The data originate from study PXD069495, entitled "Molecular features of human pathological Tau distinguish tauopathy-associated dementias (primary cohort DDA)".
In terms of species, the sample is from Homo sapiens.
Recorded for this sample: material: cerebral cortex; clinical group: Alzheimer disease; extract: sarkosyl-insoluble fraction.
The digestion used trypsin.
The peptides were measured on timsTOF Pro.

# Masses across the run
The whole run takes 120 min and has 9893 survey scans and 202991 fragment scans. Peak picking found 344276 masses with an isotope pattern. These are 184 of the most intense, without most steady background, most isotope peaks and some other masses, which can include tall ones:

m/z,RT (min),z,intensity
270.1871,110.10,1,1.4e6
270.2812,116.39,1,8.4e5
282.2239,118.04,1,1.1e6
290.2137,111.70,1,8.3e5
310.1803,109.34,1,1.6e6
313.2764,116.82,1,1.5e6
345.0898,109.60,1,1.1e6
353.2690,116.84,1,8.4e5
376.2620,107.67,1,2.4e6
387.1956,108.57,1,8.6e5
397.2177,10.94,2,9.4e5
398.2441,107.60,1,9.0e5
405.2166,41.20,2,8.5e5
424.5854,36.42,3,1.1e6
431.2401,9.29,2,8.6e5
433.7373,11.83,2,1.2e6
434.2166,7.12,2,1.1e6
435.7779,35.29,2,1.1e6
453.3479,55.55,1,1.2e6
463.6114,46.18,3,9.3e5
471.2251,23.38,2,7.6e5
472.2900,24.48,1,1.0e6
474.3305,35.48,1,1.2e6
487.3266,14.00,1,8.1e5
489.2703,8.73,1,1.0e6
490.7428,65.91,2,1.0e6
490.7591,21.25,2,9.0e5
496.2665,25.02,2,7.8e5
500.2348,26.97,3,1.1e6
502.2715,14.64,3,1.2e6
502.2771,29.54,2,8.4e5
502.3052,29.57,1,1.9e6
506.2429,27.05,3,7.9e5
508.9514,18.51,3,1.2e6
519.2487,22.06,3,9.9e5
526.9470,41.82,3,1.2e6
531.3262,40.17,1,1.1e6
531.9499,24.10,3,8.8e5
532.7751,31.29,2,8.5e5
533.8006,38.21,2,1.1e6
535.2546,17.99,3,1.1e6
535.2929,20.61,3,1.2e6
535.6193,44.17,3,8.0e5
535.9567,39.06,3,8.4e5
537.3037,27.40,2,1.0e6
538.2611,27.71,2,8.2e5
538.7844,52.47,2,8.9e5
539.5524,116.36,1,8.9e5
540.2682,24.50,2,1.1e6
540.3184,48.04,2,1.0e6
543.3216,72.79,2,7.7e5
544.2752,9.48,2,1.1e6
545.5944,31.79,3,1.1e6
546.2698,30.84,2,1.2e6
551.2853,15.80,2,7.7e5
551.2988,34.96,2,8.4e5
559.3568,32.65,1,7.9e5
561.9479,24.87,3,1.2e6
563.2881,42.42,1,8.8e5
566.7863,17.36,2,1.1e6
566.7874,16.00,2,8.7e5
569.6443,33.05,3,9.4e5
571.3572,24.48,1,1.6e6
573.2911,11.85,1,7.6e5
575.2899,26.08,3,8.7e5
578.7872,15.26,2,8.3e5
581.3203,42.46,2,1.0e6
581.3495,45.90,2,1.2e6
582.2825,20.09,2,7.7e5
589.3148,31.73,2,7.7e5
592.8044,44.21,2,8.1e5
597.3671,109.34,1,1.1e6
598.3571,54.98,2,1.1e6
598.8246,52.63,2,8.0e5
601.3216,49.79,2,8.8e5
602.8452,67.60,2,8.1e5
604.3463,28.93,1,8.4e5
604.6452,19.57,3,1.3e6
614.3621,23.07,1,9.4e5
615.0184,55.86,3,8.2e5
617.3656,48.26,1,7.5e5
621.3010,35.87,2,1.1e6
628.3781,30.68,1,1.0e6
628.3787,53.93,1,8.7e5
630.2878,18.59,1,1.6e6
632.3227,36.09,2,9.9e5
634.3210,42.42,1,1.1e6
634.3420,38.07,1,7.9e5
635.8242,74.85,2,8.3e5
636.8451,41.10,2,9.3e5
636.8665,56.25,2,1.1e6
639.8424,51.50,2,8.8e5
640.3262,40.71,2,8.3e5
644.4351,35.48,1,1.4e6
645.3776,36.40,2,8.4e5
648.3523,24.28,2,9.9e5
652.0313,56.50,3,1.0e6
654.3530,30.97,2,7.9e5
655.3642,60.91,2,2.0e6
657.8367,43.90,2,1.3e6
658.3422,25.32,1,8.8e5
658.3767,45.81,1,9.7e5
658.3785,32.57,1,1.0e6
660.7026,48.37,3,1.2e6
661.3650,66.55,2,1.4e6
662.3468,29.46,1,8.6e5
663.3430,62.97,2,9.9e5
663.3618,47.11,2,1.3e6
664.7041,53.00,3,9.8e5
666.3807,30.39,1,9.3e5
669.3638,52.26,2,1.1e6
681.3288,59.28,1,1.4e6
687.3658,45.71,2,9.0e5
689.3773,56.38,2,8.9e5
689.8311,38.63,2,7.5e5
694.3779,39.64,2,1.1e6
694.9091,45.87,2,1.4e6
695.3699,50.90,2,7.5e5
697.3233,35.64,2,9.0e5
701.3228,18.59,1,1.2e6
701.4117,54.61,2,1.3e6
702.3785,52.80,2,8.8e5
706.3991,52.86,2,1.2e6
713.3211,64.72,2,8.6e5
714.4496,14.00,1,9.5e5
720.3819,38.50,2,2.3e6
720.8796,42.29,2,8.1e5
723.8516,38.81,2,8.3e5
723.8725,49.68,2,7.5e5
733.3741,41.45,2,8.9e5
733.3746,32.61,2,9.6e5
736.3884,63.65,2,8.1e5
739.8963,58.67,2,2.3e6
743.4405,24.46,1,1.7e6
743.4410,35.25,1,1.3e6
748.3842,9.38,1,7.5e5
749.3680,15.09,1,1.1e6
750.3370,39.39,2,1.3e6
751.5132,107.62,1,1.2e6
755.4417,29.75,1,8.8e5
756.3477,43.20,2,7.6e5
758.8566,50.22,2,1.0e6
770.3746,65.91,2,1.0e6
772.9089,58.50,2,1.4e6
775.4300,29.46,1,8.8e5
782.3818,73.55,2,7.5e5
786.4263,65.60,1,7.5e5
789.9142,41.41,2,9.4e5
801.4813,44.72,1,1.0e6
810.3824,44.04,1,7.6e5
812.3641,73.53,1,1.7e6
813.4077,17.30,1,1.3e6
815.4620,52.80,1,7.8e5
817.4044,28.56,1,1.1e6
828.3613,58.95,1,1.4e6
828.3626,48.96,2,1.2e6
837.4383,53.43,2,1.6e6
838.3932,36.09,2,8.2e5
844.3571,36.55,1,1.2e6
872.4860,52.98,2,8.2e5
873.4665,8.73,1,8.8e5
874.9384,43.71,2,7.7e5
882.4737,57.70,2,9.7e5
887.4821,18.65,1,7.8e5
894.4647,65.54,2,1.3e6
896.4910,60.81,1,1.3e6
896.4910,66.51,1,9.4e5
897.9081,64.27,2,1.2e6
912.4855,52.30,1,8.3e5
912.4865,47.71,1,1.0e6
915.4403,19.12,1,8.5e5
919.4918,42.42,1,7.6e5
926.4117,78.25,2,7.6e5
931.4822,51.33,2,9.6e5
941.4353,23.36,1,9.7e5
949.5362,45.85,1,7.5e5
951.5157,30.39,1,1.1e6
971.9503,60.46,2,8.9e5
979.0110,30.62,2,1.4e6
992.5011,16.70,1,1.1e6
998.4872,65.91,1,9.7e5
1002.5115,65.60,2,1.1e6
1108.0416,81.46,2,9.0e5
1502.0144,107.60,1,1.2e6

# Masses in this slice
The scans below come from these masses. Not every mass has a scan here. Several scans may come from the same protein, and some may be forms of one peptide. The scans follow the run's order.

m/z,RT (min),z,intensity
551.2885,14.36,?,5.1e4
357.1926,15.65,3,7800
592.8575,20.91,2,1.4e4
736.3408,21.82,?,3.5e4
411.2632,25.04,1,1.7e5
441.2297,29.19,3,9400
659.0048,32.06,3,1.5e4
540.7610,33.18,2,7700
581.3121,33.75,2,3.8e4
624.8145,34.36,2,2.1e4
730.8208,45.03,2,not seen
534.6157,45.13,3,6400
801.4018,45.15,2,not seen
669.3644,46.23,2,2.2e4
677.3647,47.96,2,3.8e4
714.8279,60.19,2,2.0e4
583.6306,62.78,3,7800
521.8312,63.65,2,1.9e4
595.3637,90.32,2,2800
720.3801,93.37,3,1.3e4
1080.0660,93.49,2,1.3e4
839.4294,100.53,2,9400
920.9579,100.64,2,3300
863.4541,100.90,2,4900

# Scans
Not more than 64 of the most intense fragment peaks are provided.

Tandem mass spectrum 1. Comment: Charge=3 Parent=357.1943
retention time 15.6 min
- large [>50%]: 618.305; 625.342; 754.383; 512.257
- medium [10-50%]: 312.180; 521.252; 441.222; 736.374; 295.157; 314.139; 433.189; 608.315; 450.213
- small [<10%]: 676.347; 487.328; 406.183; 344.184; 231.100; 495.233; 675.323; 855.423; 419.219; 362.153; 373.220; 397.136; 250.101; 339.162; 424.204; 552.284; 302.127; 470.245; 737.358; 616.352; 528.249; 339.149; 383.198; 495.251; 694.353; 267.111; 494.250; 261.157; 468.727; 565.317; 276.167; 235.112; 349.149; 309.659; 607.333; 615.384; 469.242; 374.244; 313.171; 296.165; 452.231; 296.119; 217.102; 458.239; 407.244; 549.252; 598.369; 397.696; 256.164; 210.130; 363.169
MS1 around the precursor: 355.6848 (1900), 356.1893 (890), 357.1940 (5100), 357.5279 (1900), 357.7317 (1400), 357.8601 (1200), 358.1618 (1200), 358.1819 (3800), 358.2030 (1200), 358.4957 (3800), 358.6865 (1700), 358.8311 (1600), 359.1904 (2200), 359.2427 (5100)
Sequences that fit:
#1 ITTELAEHR (99%)
Source protein: PH and SEC7 domain-containing protein 3 (PSD3, Q9NYI0)
Peak assignments:
internal EH 267.111
y2-NH3 295.157
y2 312.180
y5^2 313.171
internal TEL 344.184
y7-H2O^2 419.219
y3 441.222
y4-H2O 494.250
y4-NH3 495.233
y4 512.257
y5-H2O 607.333
y5-NH3 608.315
y5 625.342
y6-H2O 736.374
y6-NH3 737.358
y6 754.383
y7 855.423

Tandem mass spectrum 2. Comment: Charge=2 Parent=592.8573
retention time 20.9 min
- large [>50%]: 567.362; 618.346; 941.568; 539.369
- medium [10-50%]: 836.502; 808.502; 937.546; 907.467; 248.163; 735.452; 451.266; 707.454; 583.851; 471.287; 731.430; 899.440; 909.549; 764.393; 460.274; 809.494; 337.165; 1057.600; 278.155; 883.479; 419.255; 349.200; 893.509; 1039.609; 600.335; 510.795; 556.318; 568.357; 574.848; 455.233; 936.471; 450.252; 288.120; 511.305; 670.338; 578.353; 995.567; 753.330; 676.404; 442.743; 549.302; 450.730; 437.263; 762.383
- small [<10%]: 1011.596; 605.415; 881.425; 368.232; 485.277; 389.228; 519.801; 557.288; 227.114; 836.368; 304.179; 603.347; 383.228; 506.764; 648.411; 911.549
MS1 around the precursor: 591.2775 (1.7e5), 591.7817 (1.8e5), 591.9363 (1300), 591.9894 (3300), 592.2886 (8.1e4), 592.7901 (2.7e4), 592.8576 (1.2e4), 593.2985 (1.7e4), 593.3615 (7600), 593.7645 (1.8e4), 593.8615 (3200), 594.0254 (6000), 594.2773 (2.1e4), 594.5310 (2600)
Sequences that fit:
#1 SRPLLPATTTK (99%)
Source protein: PH and SEC7 domain-containing protein 3 (PSD3, Q9NYI0)
Peak assignments:
b2-NH3 227.114
y2 248.163
b7^2 368.232
internal LPAT 383.228
y4 450.252
b9-H2O^2 460.274
y9^2 471.287
b10-H2O^2 510.795
b10^2 519.801
a5 539.369
b5 567.362
prec-H2O^2 583.851
y6-H2O 600.335
y6 618.346
a7 707.454
y7 731.430
b7 735.452
a8 808.502
b8 836.502
a9 909.549
b9 937.546
y9 941.568

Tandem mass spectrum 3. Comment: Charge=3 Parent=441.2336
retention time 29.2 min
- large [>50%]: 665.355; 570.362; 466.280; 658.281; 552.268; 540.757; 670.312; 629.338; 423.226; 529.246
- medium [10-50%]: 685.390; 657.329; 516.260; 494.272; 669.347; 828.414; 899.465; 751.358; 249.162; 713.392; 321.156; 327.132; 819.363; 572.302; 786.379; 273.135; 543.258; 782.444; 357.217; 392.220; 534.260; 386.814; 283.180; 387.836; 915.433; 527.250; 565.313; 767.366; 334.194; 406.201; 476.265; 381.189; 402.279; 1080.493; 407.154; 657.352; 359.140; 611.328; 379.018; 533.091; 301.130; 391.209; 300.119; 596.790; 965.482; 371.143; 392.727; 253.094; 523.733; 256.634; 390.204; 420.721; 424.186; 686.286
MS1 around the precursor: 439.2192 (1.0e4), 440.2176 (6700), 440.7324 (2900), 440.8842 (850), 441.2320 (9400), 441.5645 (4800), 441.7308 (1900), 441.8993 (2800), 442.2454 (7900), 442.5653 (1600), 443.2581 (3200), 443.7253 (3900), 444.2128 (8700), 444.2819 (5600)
Sequences that fit:
#1 LKDHYLEFEK (99%)
Source protein: PH and SEC7 domain-containing protein 3 (PSD3, Q9NYI0)
Peak assignments:
b3 357.217
internal KDH 381.189
internal LEF 390.204
y3-NH3 406.201
y3 423.226
a4 466.280
b4-H2O 476.265
b4 494.272
internal DHYL 529.246
y4-H2O 534.260
y8^2 540.757
internal HYLE 543.258
y4 552.268
a5 629.338
b5 657.329
y5 665.355
y6 828.414
b7 899.465
y7 965.482
y8 1080.493

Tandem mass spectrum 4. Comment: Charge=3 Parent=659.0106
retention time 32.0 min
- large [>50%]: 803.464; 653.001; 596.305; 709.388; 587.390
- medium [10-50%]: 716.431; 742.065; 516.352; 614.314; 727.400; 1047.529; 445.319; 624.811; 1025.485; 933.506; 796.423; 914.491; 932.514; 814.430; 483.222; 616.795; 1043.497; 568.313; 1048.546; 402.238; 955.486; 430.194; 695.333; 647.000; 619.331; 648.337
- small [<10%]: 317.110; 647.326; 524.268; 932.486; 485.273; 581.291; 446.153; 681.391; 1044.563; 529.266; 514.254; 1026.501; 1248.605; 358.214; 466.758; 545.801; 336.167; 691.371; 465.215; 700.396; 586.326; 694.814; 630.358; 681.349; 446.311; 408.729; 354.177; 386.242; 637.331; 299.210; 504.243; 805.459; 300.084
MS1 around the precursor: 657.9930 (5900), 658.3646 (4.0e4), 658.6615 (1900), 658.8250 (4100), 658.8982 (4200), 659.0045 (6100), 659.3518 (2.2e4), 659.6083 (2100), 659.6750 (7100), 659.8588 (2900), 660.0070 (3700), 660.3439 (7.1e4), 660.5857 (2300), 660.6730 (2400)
Sequences that fit:
#1 EGGKELLSNDESEAAGLKK (99%)
Source protein: PH and SEC7 domain-containing protein 3 (PSD3, Q9NYI0)
Peak assignments:
internal GLK 299.210
internal SND 317.110
b4-H2O 354.177
y8^2 402.238
internal LSND 430.194
y4 445.319
internal SNDE 446.153
y9^2 466.758
b5-H2O 483.222
y5 516.352
y10^2 524.268
y11^2 581.291
y6 587.390
b6-H2O 596.305
b6 614.314
y12^2 624.811
prec-H2O^3 653.001
y13^2 681.349
b13^2 694.814
b7-H2O 709.388
y7 716.431
b7 727.400
b8-H2O 796.423
y8 803.464
b8 814.430
y9-H2O 914.491
y9 932.514
b10-H2O 1025.485
b10 1043.497
y10 1047.529
y12 1248.605

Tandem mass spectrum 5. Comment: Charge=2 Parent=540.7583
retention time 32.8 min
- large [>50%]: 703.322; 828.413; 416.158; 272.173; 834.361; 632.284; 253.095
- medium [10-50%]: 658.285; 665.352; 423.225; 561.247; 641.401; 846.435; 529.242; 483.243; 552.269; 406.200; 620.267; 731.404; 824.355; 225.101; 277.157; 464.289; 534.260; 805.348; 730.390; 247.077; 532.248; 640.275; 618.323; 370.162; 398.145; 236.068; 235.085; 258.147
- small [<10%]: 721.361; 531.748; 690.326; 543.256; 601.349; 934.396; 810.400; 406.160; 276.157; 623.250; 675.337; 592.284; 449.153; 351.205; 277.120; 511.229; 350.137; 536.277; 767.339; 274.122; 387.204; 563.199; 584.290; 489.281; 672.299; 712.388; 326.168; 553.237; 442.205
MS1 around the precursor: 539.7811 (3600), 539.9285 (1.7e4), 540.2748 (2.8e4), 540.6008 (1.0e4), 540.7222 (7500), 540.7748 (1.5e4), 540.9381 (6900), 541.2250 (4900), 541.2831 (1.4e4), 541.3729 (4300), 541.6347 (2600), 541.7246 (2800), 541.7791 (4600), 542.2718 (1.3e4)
Against scan 3, this peptide measures about 241.18 Da lighter. Shared peaks include that scan's y3, y4, y5 and y6. Moved by the same mass: that scan's b4 to 253.095 (b2 here), b5 to 416.158 (b3 here), b7 to 658.285 (b5 here).
Sequences that fit:
#1 DHYLEFEK (99%)
Source protein: PH and SEC7 domain-containing protein 3 (PSD3, Q9NYI0)
Peak assignments:
a2 225.101
b2-H2O 235.085
b2 253.095
y2-H2O 258.147
y2 276.157
internal EF 277.120
internal YL 277.157
b3-H2O 398.145
internal EFE 406.160
y3-NH3 406.200
b3 416.158
y3 423.225
y7^2 483.243
b4-H2O 511.229
b4 529.242
prec-H2O^2 531.748
y4-H2O 534.260
internal HYLE 543.256
y4 552.269
b5-H2O 640.275
b5 658.285
y5 665.352
b6 805.348
y6-H2O 810.400
y6 828.413
b7 934.396

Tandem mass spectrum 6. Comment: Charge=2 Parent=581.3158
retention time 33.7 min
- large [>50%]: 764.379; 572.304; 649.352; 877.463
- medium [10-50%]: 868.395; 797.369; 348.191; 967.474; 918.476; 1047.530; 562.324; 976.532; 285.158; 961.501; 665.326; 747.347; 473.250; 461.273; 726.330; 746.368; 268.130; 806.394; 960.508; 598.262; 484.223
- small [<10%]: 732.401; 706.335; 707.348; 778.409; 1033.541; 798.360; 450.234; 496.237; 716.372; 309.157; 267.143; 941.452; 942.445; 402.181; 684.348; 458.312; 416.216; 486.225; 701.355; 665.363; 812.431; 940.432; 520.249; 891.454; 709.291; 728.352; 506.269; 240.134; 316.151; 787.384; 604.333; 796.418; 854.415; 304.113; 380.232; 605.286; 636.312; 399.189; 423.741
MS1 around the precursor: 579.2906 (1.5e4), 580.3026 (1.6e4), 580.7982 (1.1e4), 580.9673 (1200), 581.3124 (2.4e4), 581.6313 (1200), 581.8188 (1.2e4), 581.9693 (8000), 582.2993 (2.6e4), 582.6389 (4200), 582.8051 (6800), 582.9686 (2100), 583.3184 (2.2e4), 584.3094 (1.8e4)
Sequences that fit:
#1 QGVLDSTLNSK (99%)
Source protein: Calcium-dependent secretion activator 1 (CADPS, Q9ULU8)
Peak assignments:
b3-H2O 267.143
b3-NH3 268.130
b3 285.158
internal DST 304.113
internal LDS 316.151
y3 348.191
b4-H2O 380.232
internal STLN 416.216
y4 461.273
b5-NH3 496.237
y5 562.324
prec-H2O^2 572.304
y6 649.352
b7 701.355
y7-H2O 746.368
y7-NH3 747.347
y7 764.379
b8-H2O 796.418
y8 877.463
y9 976.532
y10 1033.541

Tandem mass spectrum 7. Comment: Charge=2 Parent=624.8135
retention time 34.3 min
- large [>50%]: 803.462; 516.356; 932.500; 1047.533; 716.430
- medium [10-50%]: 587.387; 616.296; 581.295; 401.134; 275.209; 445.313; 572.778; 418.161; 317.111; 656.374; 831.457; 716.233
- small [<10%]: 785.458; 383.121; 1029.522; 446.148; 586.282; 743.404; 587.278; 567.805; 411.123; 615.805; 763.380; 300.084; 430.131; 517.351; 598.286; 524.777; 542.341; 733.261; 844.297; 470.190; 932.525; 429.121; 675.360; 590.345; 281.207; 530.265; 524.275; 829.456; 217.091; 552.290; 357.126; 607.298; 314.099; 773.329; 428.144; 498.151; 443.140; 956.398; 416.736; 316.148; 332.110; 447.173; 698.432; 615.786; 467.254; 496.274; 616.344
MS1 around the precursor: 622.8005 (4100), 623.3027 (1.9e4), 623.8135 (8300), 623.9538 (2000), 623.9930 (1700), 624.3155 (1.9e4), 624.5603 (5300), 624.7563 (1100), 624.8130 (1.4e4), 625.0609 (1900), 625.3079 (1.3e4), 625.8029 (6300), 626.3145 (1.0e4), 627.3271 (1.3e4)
Compared with scan 4, this peptide measures about 726.40 Da lighter. The peaks in common include that scan's y5, y6, y7, y8, y9, y10, y10^2 and y11^2.
Sequences that fit:
#1 SNDESEAAGLKK (99%)
Source protein: PH and SEC7 domain-containing protein 3 (PSD3, Q9NYI0)
Peak assignments:
y2 275.209
b3-NH3 300.084
internal DES-H2O 314.099
b3 317.111
internal DES 332.110
b4-H2O 428.144
b4-NH3 429.121
y4 445.313
b4 446.148
y5 516.356
y10^2 524.275
y10^2 M+1 524.777
y11-NH3^2 572.778
y11^2 581.295
y6 587.387
prec-H2O^2 615.805
prec-NH3^2 616.296
y7-H2O 698.432
b7-NH3 716.233
y7 716.430
b7 733.261
y8-H2O 785.458
y8 803.462
b9-NH3 844.297
y9 932.500
b10-H2O 956.398
y10-H2O 1029.522
y10 1047.533

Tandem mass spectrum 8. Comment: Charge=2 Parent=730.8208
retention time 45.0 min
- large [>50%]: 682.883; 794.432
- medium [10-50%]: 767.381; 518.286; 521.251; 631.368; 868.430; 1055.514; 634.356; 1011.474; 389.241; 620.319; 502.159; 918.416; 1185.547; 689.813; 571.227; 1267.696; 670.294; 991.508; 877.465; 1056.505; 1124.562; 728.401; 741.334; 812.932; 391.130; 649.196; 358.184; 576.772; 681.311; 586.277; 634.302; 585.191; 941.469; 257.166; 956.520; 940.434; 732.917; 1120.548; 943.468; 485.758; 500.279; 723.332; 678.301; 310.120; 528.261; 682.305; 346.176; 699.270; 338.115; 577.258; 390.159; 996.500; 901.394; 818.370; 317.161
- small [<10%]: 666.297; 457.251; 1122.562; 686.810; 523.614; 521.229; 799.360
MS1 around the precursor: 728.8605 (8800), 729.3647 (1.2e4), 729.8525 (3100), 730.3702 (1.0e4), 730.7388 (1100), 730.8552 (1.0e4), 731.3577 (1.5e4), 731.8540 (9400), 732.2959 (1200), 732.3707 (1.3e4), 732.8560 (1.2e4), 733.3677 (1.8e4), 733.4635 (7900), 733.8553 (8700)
Sequences that fit:
#1 EM[Oxidation]ENM[Oxidation]YIEELK (99%)
Source protein: Calcium-dependent secretion activator 1 (CADPS, Q9ULU8)
Peak assignments:
y3 389.241
internal M[Oxidation]EN 391.130
y4-H2O 500.279
b4-H2O 502.159
y4 518.286
y8^2 528.261
y5 631.368
y10-CH4SO^2 634.302
b5-H2O 649.196
y10^2 666.297
y6 794.432
y7-CH4SO 877.465
y7 941.469
y8-CH4SO 991.508
y8 1055.514

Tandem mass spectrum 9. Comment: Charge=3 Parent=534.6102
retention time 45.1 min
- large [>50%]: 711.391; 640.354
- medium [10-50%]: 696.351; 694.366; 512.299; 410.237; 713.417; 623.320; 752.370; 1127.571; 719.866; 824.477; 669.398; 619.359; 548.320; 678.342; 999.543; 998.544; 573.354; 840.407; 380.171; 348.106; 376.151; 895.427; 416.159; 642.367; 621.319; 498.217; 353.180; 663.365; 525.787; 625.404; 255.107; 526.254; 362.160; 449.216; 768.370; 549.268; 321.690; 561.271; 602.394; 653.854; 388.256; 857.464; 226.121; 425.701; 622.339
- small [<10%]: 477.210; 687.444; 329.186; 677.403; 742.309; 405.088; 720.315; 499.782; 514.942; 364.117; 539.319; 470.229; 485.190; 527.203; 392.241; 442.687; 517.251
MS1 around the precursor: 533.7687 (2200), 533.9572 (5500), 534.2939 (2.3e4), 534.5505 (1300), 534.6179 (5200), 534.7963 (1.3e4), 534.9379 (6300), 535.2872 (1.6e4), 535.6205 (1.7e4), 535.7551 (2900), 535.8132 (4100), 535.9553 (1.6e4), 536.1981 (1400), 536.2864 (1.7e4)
Sequences that fit:
#1 VDLM[Oxidation]ESSIAQSIHR (99%)
Source protein: Calcium-dependent secretion activator 1 (CADPS, Q9ULU8) (or a close relative)
Peak assignments:
internal QSI 329.186
internal M[Oxidation]ES 364.117
y9^2 499.782
y4 512.299
y5-H2O 622.339
y5-NH3 623.320
y5 640.354
y12^2 694.366
y6 711.391
y7 824.477
y9 998.544
y9 M+1 999.543
y10 1127.571

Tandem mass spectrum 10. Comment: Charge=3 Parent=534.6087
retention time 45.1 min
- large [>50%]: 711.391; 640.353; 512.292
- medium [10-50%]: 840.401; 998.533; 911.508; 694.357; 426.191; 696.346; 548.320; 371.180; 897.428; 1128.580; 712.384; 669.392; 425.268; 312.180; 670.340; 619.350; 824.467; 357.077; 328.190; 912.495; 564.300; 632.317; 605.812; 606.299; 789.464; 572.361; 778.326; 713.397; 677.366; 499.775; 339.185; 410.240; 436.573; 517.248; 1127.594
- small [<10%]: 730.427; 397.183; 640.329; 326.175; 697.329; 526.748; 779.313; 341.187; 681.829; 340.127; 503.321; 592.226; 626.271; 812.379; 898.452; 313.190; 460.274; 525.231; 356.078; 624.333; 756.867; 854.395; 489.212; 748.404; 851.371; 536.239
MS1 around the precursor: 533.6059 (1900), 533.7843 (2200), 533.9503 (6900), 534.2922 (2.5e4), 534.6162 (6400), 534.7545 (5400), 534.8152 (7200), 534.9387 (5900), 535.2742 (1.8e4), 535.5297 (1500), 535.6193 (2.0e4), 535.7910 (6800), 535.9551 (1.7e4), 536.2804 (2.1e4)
The same precursor as scan 9 and at about the same time. Recurring here: that scan's y4, y5, y6, y7, y9, y9^2, y10 and y12^2.
Sequences that fit:
#1 VDLM[Oxidation]ESSIAQSIHR (99%)
Source protein: Calcium-dependent secretion activator 1 (CADPS, Q9ULU8) (or a close relative)
Peak assignments:
y2 312.180
internal IAQ 313.190
b3 328.190
y3 425.268
y9^2 499.775
y4 512.292
y10^2 564.300
y5 640.353
y12^2 694.357
y6 711.391
b7 778.326
y7 824.467
b9-CH4SO 898.452
y8 911.508
y9 998.533
y10 1127.594

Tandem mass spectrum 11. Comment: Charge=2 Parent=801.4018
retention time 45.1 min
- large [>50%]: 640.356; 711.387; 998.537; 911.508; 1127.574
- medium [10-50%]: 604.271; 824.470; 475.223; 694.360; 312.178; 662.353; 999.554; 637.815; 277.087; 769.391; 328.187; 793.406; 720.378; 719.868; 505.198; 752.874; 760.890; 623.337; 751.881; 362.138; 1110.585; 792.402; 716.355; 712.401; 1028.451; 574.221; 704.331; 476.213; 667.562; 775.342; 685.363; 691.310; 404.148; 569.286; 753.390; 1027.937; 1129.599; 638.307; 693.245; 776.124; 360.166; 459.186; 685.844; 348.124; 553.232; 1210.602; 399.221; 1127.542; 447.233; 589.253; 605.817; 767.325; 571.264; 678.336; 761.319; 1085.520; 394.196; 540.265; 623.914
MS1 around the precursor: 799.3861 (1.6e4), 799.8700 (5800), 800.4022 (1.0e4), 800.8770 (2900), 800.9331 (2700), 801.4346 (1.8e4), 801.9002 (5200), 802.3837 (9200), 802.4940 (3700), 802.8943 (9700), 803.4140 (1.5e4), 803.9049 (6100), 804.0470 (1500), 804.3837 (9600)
Same neutral mass as scan 10, at another charge and at about the same time. Shared peaks include that scan's y2, y5, y6, y7, y8, y9, y10 and y12^2.
Sequences that fit:
#1 VDLM[Oxidation]ESSIAQSIHR (99%)
Source protein: Calcium-dependent secretion activator 1 (CADPS, Q9ULU8) (or a close relative)
Peak assignments:
internal M[Oxidation]E 277.087
y2 312.178
b3 328.187
b4 475.223
internal DLM[Oxidation]E 505.198
b5-CH4SO 540.265
b5 604.271
y11-CH4SO^2 605.817
y5-NH3 623.337
y11^2 637.815
y5 640.356
y12-CH4SO^2 662.353
y12-NH3^2 685.844
b6 691.310
y12^2 694.360
y6 711.387
y13-CH4SO^2 719.868
y13^2 751.881
prec-H2O^2 792.402
y7 824.470
y8 911.508
y9 998.537
y10 1127.574

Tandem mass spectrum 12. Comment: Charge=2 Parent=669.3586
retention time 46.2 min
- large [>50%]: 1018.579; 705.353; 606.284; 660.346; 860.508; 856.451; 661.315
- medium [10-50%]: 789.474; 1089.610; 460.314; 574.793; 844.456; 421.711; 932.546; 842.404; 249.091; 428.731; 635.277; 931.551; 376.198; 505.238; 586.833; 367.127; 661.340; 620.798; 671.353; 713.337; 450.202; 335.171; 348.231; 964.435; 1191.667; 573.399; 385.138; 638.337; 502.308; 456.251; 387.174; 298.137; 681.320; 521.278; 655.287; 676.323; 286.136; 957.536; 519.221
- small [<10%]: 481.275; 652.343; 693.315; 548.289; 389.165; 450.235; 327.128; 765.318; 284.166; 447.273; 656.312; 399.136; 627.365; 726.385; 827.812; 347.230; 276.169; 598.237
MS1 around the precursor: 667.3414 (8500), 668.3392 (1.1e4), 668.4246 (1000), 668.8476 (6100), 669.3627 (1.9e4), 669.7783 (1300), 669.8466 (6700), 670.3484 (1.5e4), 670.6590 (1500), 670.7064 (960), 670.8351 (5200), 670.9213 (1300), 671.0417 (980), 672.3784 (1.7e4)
Sequences that fit:
#1 M[Oxidation]TASAASELILSK (99%)
Source protein: Calcium-dependent secretion activator 1 (CADPS, Q9ULU8)
Peak assignments:
b2 249.091
y3 347.230
y4 460.314
y5 573.399
y12-H2O^2 586.833
prec-H2O^2 660.346
b8 765.318
y7 789.474
y8 860.508
y9 931.551
y10 1018.579
y11 1089.610

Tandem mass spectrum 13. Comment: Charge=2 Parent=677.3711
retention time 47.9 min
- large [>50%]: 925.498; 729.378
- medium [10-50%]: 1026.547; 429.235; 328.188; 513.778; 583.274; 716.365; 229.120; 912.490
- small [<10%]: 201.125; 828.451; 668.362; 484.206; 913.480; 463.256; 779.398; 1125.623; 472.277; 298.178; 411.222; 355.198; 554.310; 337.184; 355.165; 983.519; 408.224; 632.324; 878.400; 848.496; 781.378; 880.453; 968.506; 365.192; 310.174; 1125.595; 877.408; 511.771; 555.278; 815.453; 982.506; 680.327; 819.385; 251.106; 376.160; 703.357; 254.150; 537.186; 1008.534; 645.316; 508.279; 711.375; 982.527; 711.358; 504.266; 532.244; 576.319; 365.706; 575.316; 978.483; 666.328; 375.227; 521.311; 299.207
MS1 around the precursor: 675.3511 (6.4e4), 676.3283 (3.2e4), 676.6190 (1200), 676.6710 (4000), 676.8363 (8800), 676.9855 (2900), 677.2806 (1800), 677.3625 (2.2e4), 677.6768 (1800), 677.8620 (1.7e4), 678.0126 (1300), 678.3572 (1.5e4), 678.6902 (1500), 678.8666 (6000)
Sequences that fit:
#1 DIVTPVPQEEVK (99%)
Source protein: Calcium-dependent secretion activator 1 (CADPS, Q9ULU8)
Peak assignments:
a2 201.125
b2 229.120
internal VTP 298.178
b3-H2O 310.174
b3 328.188
y6^2 365.192
y3 375.227
b4-H2O 411.222
b4 429.235
y8^2 463.256
internal PQEE 484.206
y4 504.266
b5-H2O 508.279
y9^2 513.778
y10-H2O^2 554.310
internal PQEEV 583.274
y5 632.324
prec-H2O^2 668.362
internal PVPQEE 680.327
y6-H2O 711.375
y6 729.378
y7 828.451
y8 925.498
y9-H2O 1008.534
y9 1026.547
y10 1125.623

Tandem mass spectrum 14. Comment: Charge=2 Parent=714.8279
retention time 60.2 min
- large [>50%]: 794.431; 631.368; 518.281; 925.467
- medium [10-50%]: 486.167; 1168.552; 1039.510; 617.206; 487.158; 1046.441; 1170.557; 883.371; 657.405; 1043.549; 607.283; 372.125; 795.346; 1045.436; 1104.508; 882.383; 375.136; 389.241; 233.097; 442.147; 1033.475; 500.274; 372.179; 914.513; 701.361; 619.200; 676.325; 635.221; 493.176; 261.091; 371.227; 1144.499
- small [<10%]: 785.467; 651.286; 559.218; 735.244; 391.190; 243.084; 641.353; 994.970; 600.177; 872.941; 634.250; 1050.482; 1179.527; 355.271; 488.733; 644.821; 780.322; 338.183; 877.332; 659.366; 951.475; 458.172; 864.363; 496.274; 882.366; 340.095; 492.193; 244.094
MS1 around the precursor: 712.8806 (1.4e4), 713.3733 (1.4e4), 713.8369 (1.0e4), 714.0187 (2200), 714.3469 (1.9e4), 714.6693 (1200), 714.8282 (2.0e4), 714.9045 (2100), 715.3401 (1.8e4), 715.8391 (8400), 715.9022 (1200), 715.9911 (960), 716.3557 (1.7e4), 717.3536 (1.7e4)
Against scan 8, the neutral mass is about 31.99 Da lighter. Recurring here: that scan's y3, y4, y5 and y6.
Sequences that fit:
#1 EMENMYIEELK (99%)
Source protein: Calcium-dependent secretion activator 1 (CADPS, Q9ULU8)
Peak assignments:
a2 233.097
b2-H2O 243.084
internal EN 244.094
b2 261.091
y3-H2O 371.227
b3-H2O 372.125
internal IEE 372.179
internal MEN 375.136
y3 389.241
b4-H2O 486.167
b4-NH3 487.158
y4-H2O 500.274
y4 518.281
b5-H2O 617.206
y5 631.368
b5 635.221
y6 794.431
y7 925.467
y8 1039.510
y9 1168.552

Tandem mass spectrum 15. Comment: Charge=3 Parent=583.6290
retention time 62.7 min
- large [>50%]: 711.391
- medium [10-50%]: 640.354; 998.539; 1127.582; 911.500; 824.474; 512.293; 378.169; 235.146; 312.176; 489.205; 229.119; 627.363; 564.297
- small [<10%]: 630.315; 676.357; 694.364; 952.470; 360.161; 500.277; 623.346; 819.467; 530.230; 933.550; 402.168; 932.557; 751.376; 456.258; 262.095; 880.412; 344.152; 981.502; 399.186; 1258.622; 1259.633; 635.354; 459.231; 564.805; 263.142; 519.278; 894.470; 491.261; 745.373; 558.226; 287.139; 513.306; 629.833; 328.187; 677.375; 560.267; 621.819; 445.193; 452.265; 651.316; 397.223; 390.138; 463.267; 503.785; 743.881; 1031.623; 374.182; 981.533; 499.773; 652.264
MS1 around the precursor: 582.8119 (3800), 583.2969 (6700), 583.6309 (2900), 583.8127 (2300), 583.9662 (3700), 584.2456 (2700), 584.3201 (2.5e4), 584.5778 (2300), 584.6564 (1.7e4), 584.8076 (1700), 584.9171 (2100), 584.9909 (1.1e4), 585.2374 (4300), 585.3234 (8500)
Compared with scan 9, this peptide measures about 147.06 Da heavier. The peaks in common include that scan's y4, y5, y6, y7, y9, y9^2 and y10.
Sequences that fit:
#1 YVDLMESSIAQSIHR (99%)
Source protein: Calcium-dependent secretion activator 1 (CADPS, Q9ULU8) (or a close relative)
Peak assignments:
internal DL 229.119
a2 235.146
b2 263.142
y2 312.176
internal VDL 328.187
b3-H2O 360.161
b3 378.169
y8^2 456.258
internal VDLM 459.231
internal DLME 489.205
y9-NH3^2 491.261
y9^2 499.773
y4 512.293
y10^2 564.297
y5 640.354
y6-NH3 694.364
y6 711.391
y13^2 743.881
y7 824.474
y8-NH3 894.470
y8 911.500
y9-NH3 981.502
y9 998.539
y10 1127.582
y11 1258.622
y11 M+1 1259.633

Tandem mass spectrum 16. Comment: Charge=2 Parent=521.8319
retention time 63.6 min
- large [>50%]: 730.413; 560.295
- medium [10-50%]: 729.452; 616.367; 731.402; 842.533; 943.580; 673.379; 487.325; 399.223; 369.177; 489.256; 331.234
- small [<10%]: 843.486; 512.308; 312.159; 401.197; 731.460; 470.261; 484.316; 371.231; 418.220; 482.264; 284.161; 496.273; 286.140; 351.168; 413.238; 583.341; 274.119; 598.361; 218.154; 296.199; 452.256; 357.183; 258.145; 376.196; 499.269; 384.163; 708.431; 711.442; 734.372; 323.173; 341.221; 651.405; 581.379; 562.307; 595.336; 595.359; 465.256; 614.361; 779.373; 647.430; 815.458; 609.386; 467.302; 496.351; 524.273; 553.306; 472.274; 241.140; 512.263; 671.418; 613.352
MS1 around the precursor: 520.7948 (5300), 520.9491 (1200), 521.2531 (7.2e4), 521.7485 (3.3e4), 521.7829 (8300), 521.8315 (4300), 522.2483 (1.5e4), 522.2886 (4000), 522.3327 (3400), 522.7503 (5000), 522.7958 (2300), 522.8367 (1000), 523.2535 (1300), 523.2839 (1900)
Sequences that fit:
#1 VTILEGVLAK (99%)
Source protein: Calcium-dependent secretion activator 1 (CADPS, Q9ULU8)
Peak assignments:
y2 218.154
internal EGV 286.140
b3-H2O 296.199
y3 331.234
internal GVLA 341.221
internal LEGV 399.223
internal ILEG 413.238
y5 487.325
b6-H2O 595.336
y6-H2O 598.361
b6 613.352
y6 616.367
y7-H2O 711.442
y7 729.452
y8 842.533
y9 943.580

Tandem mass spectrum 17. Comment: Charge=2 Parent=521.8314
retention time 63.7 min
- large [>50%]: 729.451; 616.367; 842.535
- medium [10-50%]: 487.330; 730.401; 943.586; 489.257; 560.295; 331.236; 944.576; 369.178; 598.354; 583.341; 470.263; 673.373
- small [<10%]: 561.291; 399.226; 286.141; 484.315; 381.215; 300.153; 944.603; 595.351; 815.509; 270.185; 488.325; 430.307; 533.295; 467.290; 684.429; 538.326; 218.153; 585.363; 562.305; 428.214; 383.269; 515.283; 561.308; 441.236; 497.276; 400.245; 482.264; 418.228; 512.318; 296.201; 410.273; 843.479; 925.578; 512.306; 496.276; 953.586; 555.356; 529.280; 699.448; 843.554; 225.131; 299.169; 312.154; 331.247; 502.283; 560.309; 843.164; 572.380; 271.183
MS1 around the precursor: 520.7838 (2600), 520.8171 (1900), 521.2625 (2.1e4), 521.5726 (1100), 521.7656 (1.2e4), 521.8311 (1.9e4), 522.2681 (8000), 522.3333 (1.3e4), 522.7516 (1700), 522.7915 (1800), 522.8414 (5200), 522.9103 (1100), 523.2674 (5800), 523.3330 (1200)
The same precursor as scan 16 and at about the same time. Recurring here: scan 16's y2, y3, y5, y6, y7, y8 and y9.
Sequences that fit:
#1 VTILEGVLAK (99%)
Source protein: Calcium-dependent secretion activator 1 (CADPS, Q9ULU8)
Peak assignments:
y2 218.153
internal GVL 270.185
internal EGV 286.141
b3-H2O 296.201
y3 331.236
internal LEGV 399.226
y4 430.307
y5 487.330
b5-H2O 538.326
b6-H2O 595.351
y6-H2O 598.354
y6 616.367
y7 729.451
y8 842.535
y9-H2O 925.578
y9 943.586

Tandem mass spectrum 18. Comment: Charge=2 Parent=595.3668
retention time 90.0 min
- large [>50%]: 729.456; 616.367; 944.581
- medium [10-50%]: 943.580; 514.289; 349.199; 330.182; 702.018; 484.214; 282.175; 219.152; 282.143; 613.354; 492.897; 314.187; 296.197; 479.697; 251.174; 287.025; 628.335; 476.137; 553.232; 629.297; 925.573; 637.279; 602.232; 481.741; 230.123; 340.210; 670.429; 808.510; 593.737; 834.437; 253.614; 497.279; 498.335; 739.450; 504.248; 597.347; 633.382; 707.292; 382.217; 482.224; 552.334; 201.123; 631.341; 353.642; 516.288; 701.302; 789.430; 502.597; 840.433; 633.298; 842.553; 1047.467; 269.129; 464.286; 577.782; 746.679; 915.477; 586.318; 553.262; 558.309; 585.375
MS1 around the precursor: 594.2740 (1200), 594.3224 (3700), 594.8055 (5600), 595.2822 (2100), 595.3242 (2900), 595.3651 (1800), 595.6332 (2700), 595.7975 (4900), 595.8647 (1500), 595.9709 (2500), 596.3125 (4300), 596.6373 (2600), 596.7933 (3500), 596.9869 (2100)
Relative to scan 16, the neutral mass is about 147.07 Da heavier. Recurring here: that scan's y6, y7 and y9.
Sequences that fit:
#1 FVTILEGVLAK (90%)
Source protein: Calcium-dependent secretion activator 1 (CADPS, Q9ULU8)
Peak assignments:
y2-NH3 201.123
a2 219.152
b3-H2O 330.182
y6 616.367
y7 729.456
y9-H2O 925.573
y9 943.580
y9 M+1 944.581

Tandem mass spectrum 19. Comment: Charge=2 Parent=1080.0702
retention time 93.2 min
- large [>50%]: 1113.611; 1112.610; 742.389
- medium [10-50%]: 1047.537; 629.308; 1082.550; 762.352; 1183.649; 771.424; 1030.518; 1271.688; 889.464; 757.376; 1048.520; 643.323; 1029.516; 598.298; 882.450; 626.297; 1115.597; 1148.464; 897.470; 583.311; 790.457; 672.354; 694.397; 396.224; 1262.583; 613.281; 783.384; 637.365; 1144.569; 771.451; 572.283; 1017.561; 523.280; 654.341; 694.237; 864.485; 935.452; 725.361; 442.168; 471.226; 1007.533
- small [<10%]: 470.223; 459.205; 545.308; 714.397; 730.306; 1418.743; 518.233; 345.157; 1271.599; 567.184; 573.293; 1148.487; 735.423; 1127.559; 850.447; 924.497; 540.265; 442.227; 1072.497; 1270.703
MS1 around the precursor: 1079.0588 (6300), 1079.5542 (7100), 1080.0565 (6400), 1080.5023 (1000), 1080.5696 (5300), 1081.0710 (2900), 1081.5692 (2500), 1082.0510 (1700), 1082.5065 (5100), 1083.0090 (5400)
Sequences that fit:
#1 INC[Propionamide]VAAVFSAPPFPAAIGSQK (90%)
Source protein: PH and SEC7 domain-containing protein 3 (PSD3, Q9NYI0)
Peak assignments:
internal C[Propionamide]VA 345.157
internal NC[Propionamide]VA 459.205
b5 572.283
y12-H2O^2 583.311
b6-NH3 626.297
b6 643.323
a7 714.397
b7-NH3 725.361
b7 742.389
y8 771.424
b8 889.464
b10-H2O 1029.516
b10-NH3 1030.518
b10 1047.537
y11 1112.610
y11 M+1 1113.611
b11-NH3 1127.559
b11 1144.569
y12 1183.649
y13 1270.703

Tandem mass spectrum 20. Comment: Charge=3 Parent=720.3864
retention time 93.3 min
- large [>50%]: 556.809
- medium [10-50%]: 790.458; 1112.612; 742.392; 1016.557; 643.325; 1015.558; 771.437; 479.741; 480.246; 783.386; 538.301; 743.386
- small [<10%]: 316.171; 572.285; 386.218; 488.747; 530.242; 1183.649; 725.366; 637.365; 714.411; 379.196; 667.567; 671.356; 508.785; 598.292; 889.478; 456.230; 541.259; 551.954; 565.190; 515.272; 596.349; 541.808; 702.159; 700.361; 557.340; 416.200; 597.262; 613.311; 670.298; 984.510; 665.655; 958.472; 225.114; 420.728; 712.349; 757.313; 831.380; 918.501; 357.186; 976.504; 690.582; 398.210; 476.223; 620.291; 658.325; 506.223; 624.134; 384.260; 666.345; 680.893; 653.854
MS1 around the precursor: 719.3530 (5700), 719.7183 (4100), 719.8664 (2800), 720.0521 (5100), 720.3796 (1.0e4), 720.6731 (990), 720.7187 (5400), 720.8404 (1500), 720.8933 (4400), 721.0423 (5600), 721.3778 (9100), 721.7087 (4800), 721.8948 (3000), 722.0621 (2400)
The same neutral mass as scan 19, at another charge and at about the same time. The peaks in common include that scan's b5, b6, b7, y8, y11 and y12.
Sequences that fit:
#1 INC[Propionamide]VAAVFSAPPFPAAIGSQK (90%)
Source protein: PH and SEC7 domain-containing protein 3 (PSD3, Q9NYI0)
Peak assignments:
y8^2 386.218
y11^2 556.809
b5 572.285
b6 643.325
b7-NH3 725.366
b7 742.392
y8 771.437
y9 918.501
b9-H2O 958.472
b9 976.504
y10 1015.558
y11 1112.612
y12 1183.649

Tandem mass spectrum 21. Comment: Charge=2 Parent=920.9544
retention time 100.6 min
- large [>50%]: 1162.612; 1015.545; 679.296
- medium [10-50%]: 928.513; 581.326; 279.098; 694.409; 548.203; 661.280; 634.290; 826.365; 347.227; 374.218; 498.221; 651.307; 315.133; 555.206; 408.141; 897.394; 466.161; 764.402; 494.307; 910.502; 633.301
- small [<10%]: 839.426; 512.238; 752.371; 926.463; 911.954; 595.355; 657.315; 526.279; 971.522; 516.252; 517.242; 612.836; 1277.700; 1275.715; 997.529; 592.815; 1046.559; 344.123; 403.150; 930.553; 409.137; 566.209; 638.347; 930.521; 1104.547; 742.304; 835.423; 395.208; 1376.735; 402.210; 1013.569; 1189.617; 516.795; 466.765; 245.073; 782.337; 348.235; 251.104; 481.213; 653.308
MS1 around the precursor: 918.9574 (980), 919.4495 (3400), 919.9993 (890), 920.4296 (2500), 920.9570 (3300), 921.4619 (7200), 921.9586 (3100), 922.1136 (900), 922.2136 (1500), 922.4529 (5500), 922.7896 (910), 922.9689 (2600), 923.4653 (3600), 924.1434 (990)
Sequences that fit:
#1 YDEGTLFSSFLSFTVK (99%)
Source protein: Calcium-dependent secretion activator 1 (CADPS, Q9ULU8)
Peak assignments:
a2 251.104
b2 279.098
y3 347.227
b3 408.141
y4 494.307
b5-H2O 548.203
b5 566.209
y5 581.326
y11^2 638.347
b6-H2O 661.280
b6 679.296
y6 694.409
b7 826.365
y15^2 839.426
y8-H2O 910.502
prec-H2O^2 911.954
y8 928.513
y9-H2O 997.529
y9 1015.545
y10 1162.612
y11 1275.715
y12 1376.735

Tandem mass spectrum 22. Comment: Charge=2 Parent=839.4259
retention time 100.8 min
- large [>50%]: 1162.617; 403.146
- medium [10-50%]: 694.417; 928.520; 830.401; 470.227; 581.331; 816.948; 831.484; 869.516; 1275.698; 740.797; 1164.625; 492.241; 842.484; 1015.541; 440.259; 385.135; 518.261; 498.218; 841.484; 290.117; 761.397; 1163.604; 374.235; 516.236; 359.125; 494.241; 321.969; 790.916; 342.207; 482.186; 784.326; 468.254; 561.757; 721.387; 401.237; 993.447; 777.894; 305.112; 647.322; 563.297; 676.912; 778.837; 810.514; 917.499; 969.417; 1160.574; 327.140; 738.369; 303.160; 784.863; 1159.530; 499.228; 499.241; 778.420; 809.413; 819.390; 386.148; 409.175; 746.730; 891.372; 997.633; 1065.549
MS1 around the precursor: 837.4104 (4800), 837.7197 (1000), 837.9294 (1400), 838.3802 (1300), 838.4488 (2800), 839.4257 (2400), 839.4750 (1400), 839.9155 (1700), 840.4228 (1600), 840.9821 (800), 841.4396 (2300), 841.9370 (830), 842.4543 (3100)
Relative to scan 21, the neutral mass is about 163.06 Da lighter. Shared peaks include scan 21's y5, y6, y8, y9, y10 and y11. Moved by the same mass: scan 21's b5 to 403.146 (b4 here), b6 to 516.236 (b5 here).
Sequences that fit:
#1 DEGTLFSSFLSFTVK (99%)
Source protein: Calcium-dependent secretion activator 1 (CADPS, Q9ULU8)
Peak assignments:
b4-H2O 385.135
b4 403.146
b5-H2O 498.218
b5 516.236
y5 581.331
y6 694.417
y7 841.484
y8 928.520
y9 1015.541
y10 1162.617
y11 1275.698

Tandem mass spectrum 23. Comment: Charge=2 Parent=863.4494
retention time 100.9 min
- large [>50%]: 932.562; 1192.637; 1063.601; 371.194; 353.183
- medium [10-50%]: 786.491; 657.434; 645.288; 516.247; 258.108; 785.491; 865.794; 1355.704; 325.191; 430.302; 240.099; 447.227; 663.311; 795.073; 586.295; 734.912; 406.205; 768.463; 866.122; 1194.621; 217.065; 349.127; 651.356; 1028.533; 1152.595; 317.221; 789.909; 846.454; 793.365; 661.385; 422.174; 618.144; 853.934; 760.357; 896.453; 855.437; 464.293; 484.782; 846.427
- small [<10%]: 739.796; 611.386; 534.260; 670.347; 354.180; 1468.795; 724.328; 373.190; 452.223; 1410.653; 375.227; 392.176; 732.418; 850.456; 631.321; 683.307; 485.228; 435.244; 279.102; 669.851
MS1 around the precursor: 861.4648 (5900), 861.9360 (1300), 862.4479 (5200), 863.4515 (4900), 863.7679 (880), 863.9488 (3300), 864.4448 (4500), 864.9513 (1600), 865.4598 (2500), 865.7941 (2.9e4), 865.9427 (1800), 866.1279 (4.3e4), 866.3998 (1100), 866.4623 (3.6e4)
Sequences that fit:
#1 EQLYEMFQNILGIK (99%)
Source protein: Calcium-dependent secretion activator 1 (CADPS, Q9ULU8)
Peak assignments:
b2-H2O 240.099
b2 258.108
y3 317.221
b3-H2O 353.183
b3 371.194
y4 430.302
b4-H2O 516.247
b4 534.260
b5-H2O 645.288
y6 657.434
b5 663.311
y11-NH3^2 669.851
y11-NH3^2 M+1 670.347
y7-NH3 768.463
y7 785.491
y13-H2O^2 789.909
y8 932.562
y9 1063.601
y10 1192.637
y11 1355.704
y12 1468.795

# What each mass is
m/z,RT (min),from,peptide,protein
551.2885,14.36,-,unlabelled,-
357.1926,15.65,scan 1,ITTELAEHR,PSD3
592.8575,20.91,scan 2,SRPLLPATTTK,PSD3
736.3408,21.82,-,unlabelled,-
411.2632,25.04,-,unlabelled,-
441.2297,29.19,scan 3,LKDHYLEFEK,PSD3
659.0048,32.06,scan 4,EGGKELLSNDESEAAGLKK,PSD3
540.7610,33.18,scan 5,DHYLEFEK,PSD3
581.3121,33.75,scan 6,QGVLDSTLNSK,CADPS
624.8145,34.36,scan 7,SNDESEAAGLKK,PSD3
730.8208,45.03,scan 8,EM[Oxidation]ENM[Oxidation]YIEELK,CADPS
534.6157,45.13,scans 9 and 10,VDLM[Oxidation]ESSIAQSIHR,CADPS (or a close relative)
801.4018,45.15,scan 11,VDLM[Oxidation]ESSIAQSIHR,CADPS (or a close relative)
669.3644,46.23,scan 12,M[Oxidation]TASAASELILSK,CADPS
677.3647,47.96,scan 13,DIVTPVPQEEVK,CADPS
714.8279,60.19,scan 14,EMENMYIEELK,CADPS
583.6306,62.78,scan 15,YVDLMESSIAQSIHR,CADPS (or a close relative)
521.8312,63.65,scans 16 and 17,VTILEGVLAK,CADPS
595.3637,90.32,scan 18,FVTILEGVLAK,CADPS
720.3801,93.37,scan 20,INC[Propionamide]VAAVFSAPPFPAAIGSQK,PSD3
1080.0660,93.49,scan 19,INC[Propionamide]VAAVFSAPPFPAAIGSQK,PSD3
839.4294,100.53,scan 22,DEGTLFSSFLSFTVK,CADPS
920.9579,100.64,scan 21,YDEGTLFSSFLSFTVK,CADPS
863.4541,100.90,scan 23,EQLYEMFQNILGIK,CADPS

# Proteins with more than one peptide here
- Scans 1, 2, 3, 4, 5, 7, 19 and 20: 7 peptides of PH and SEC7 domain-containing protein 3 (PSD3, Q9NYI0). These scans cover residues 893-913, 916-926, 943-951, 969-978 and 990-1008 of its 1048 residues.
- Scans 6, 8, 9, 10, 11, 12, 13, 14, 15, 16, 17, 18, 21, 22 and 23: 11 peptides of Calcium-dependent secretion activator 1 (CADPS, Q9ULU8). These scans cover residues 258-284, 334-344, 824-835, 984-998, 1185-1195, 1199-1214 and 1303-1313 of its 1353 residues. 2 of the peptides could also come from a close relative.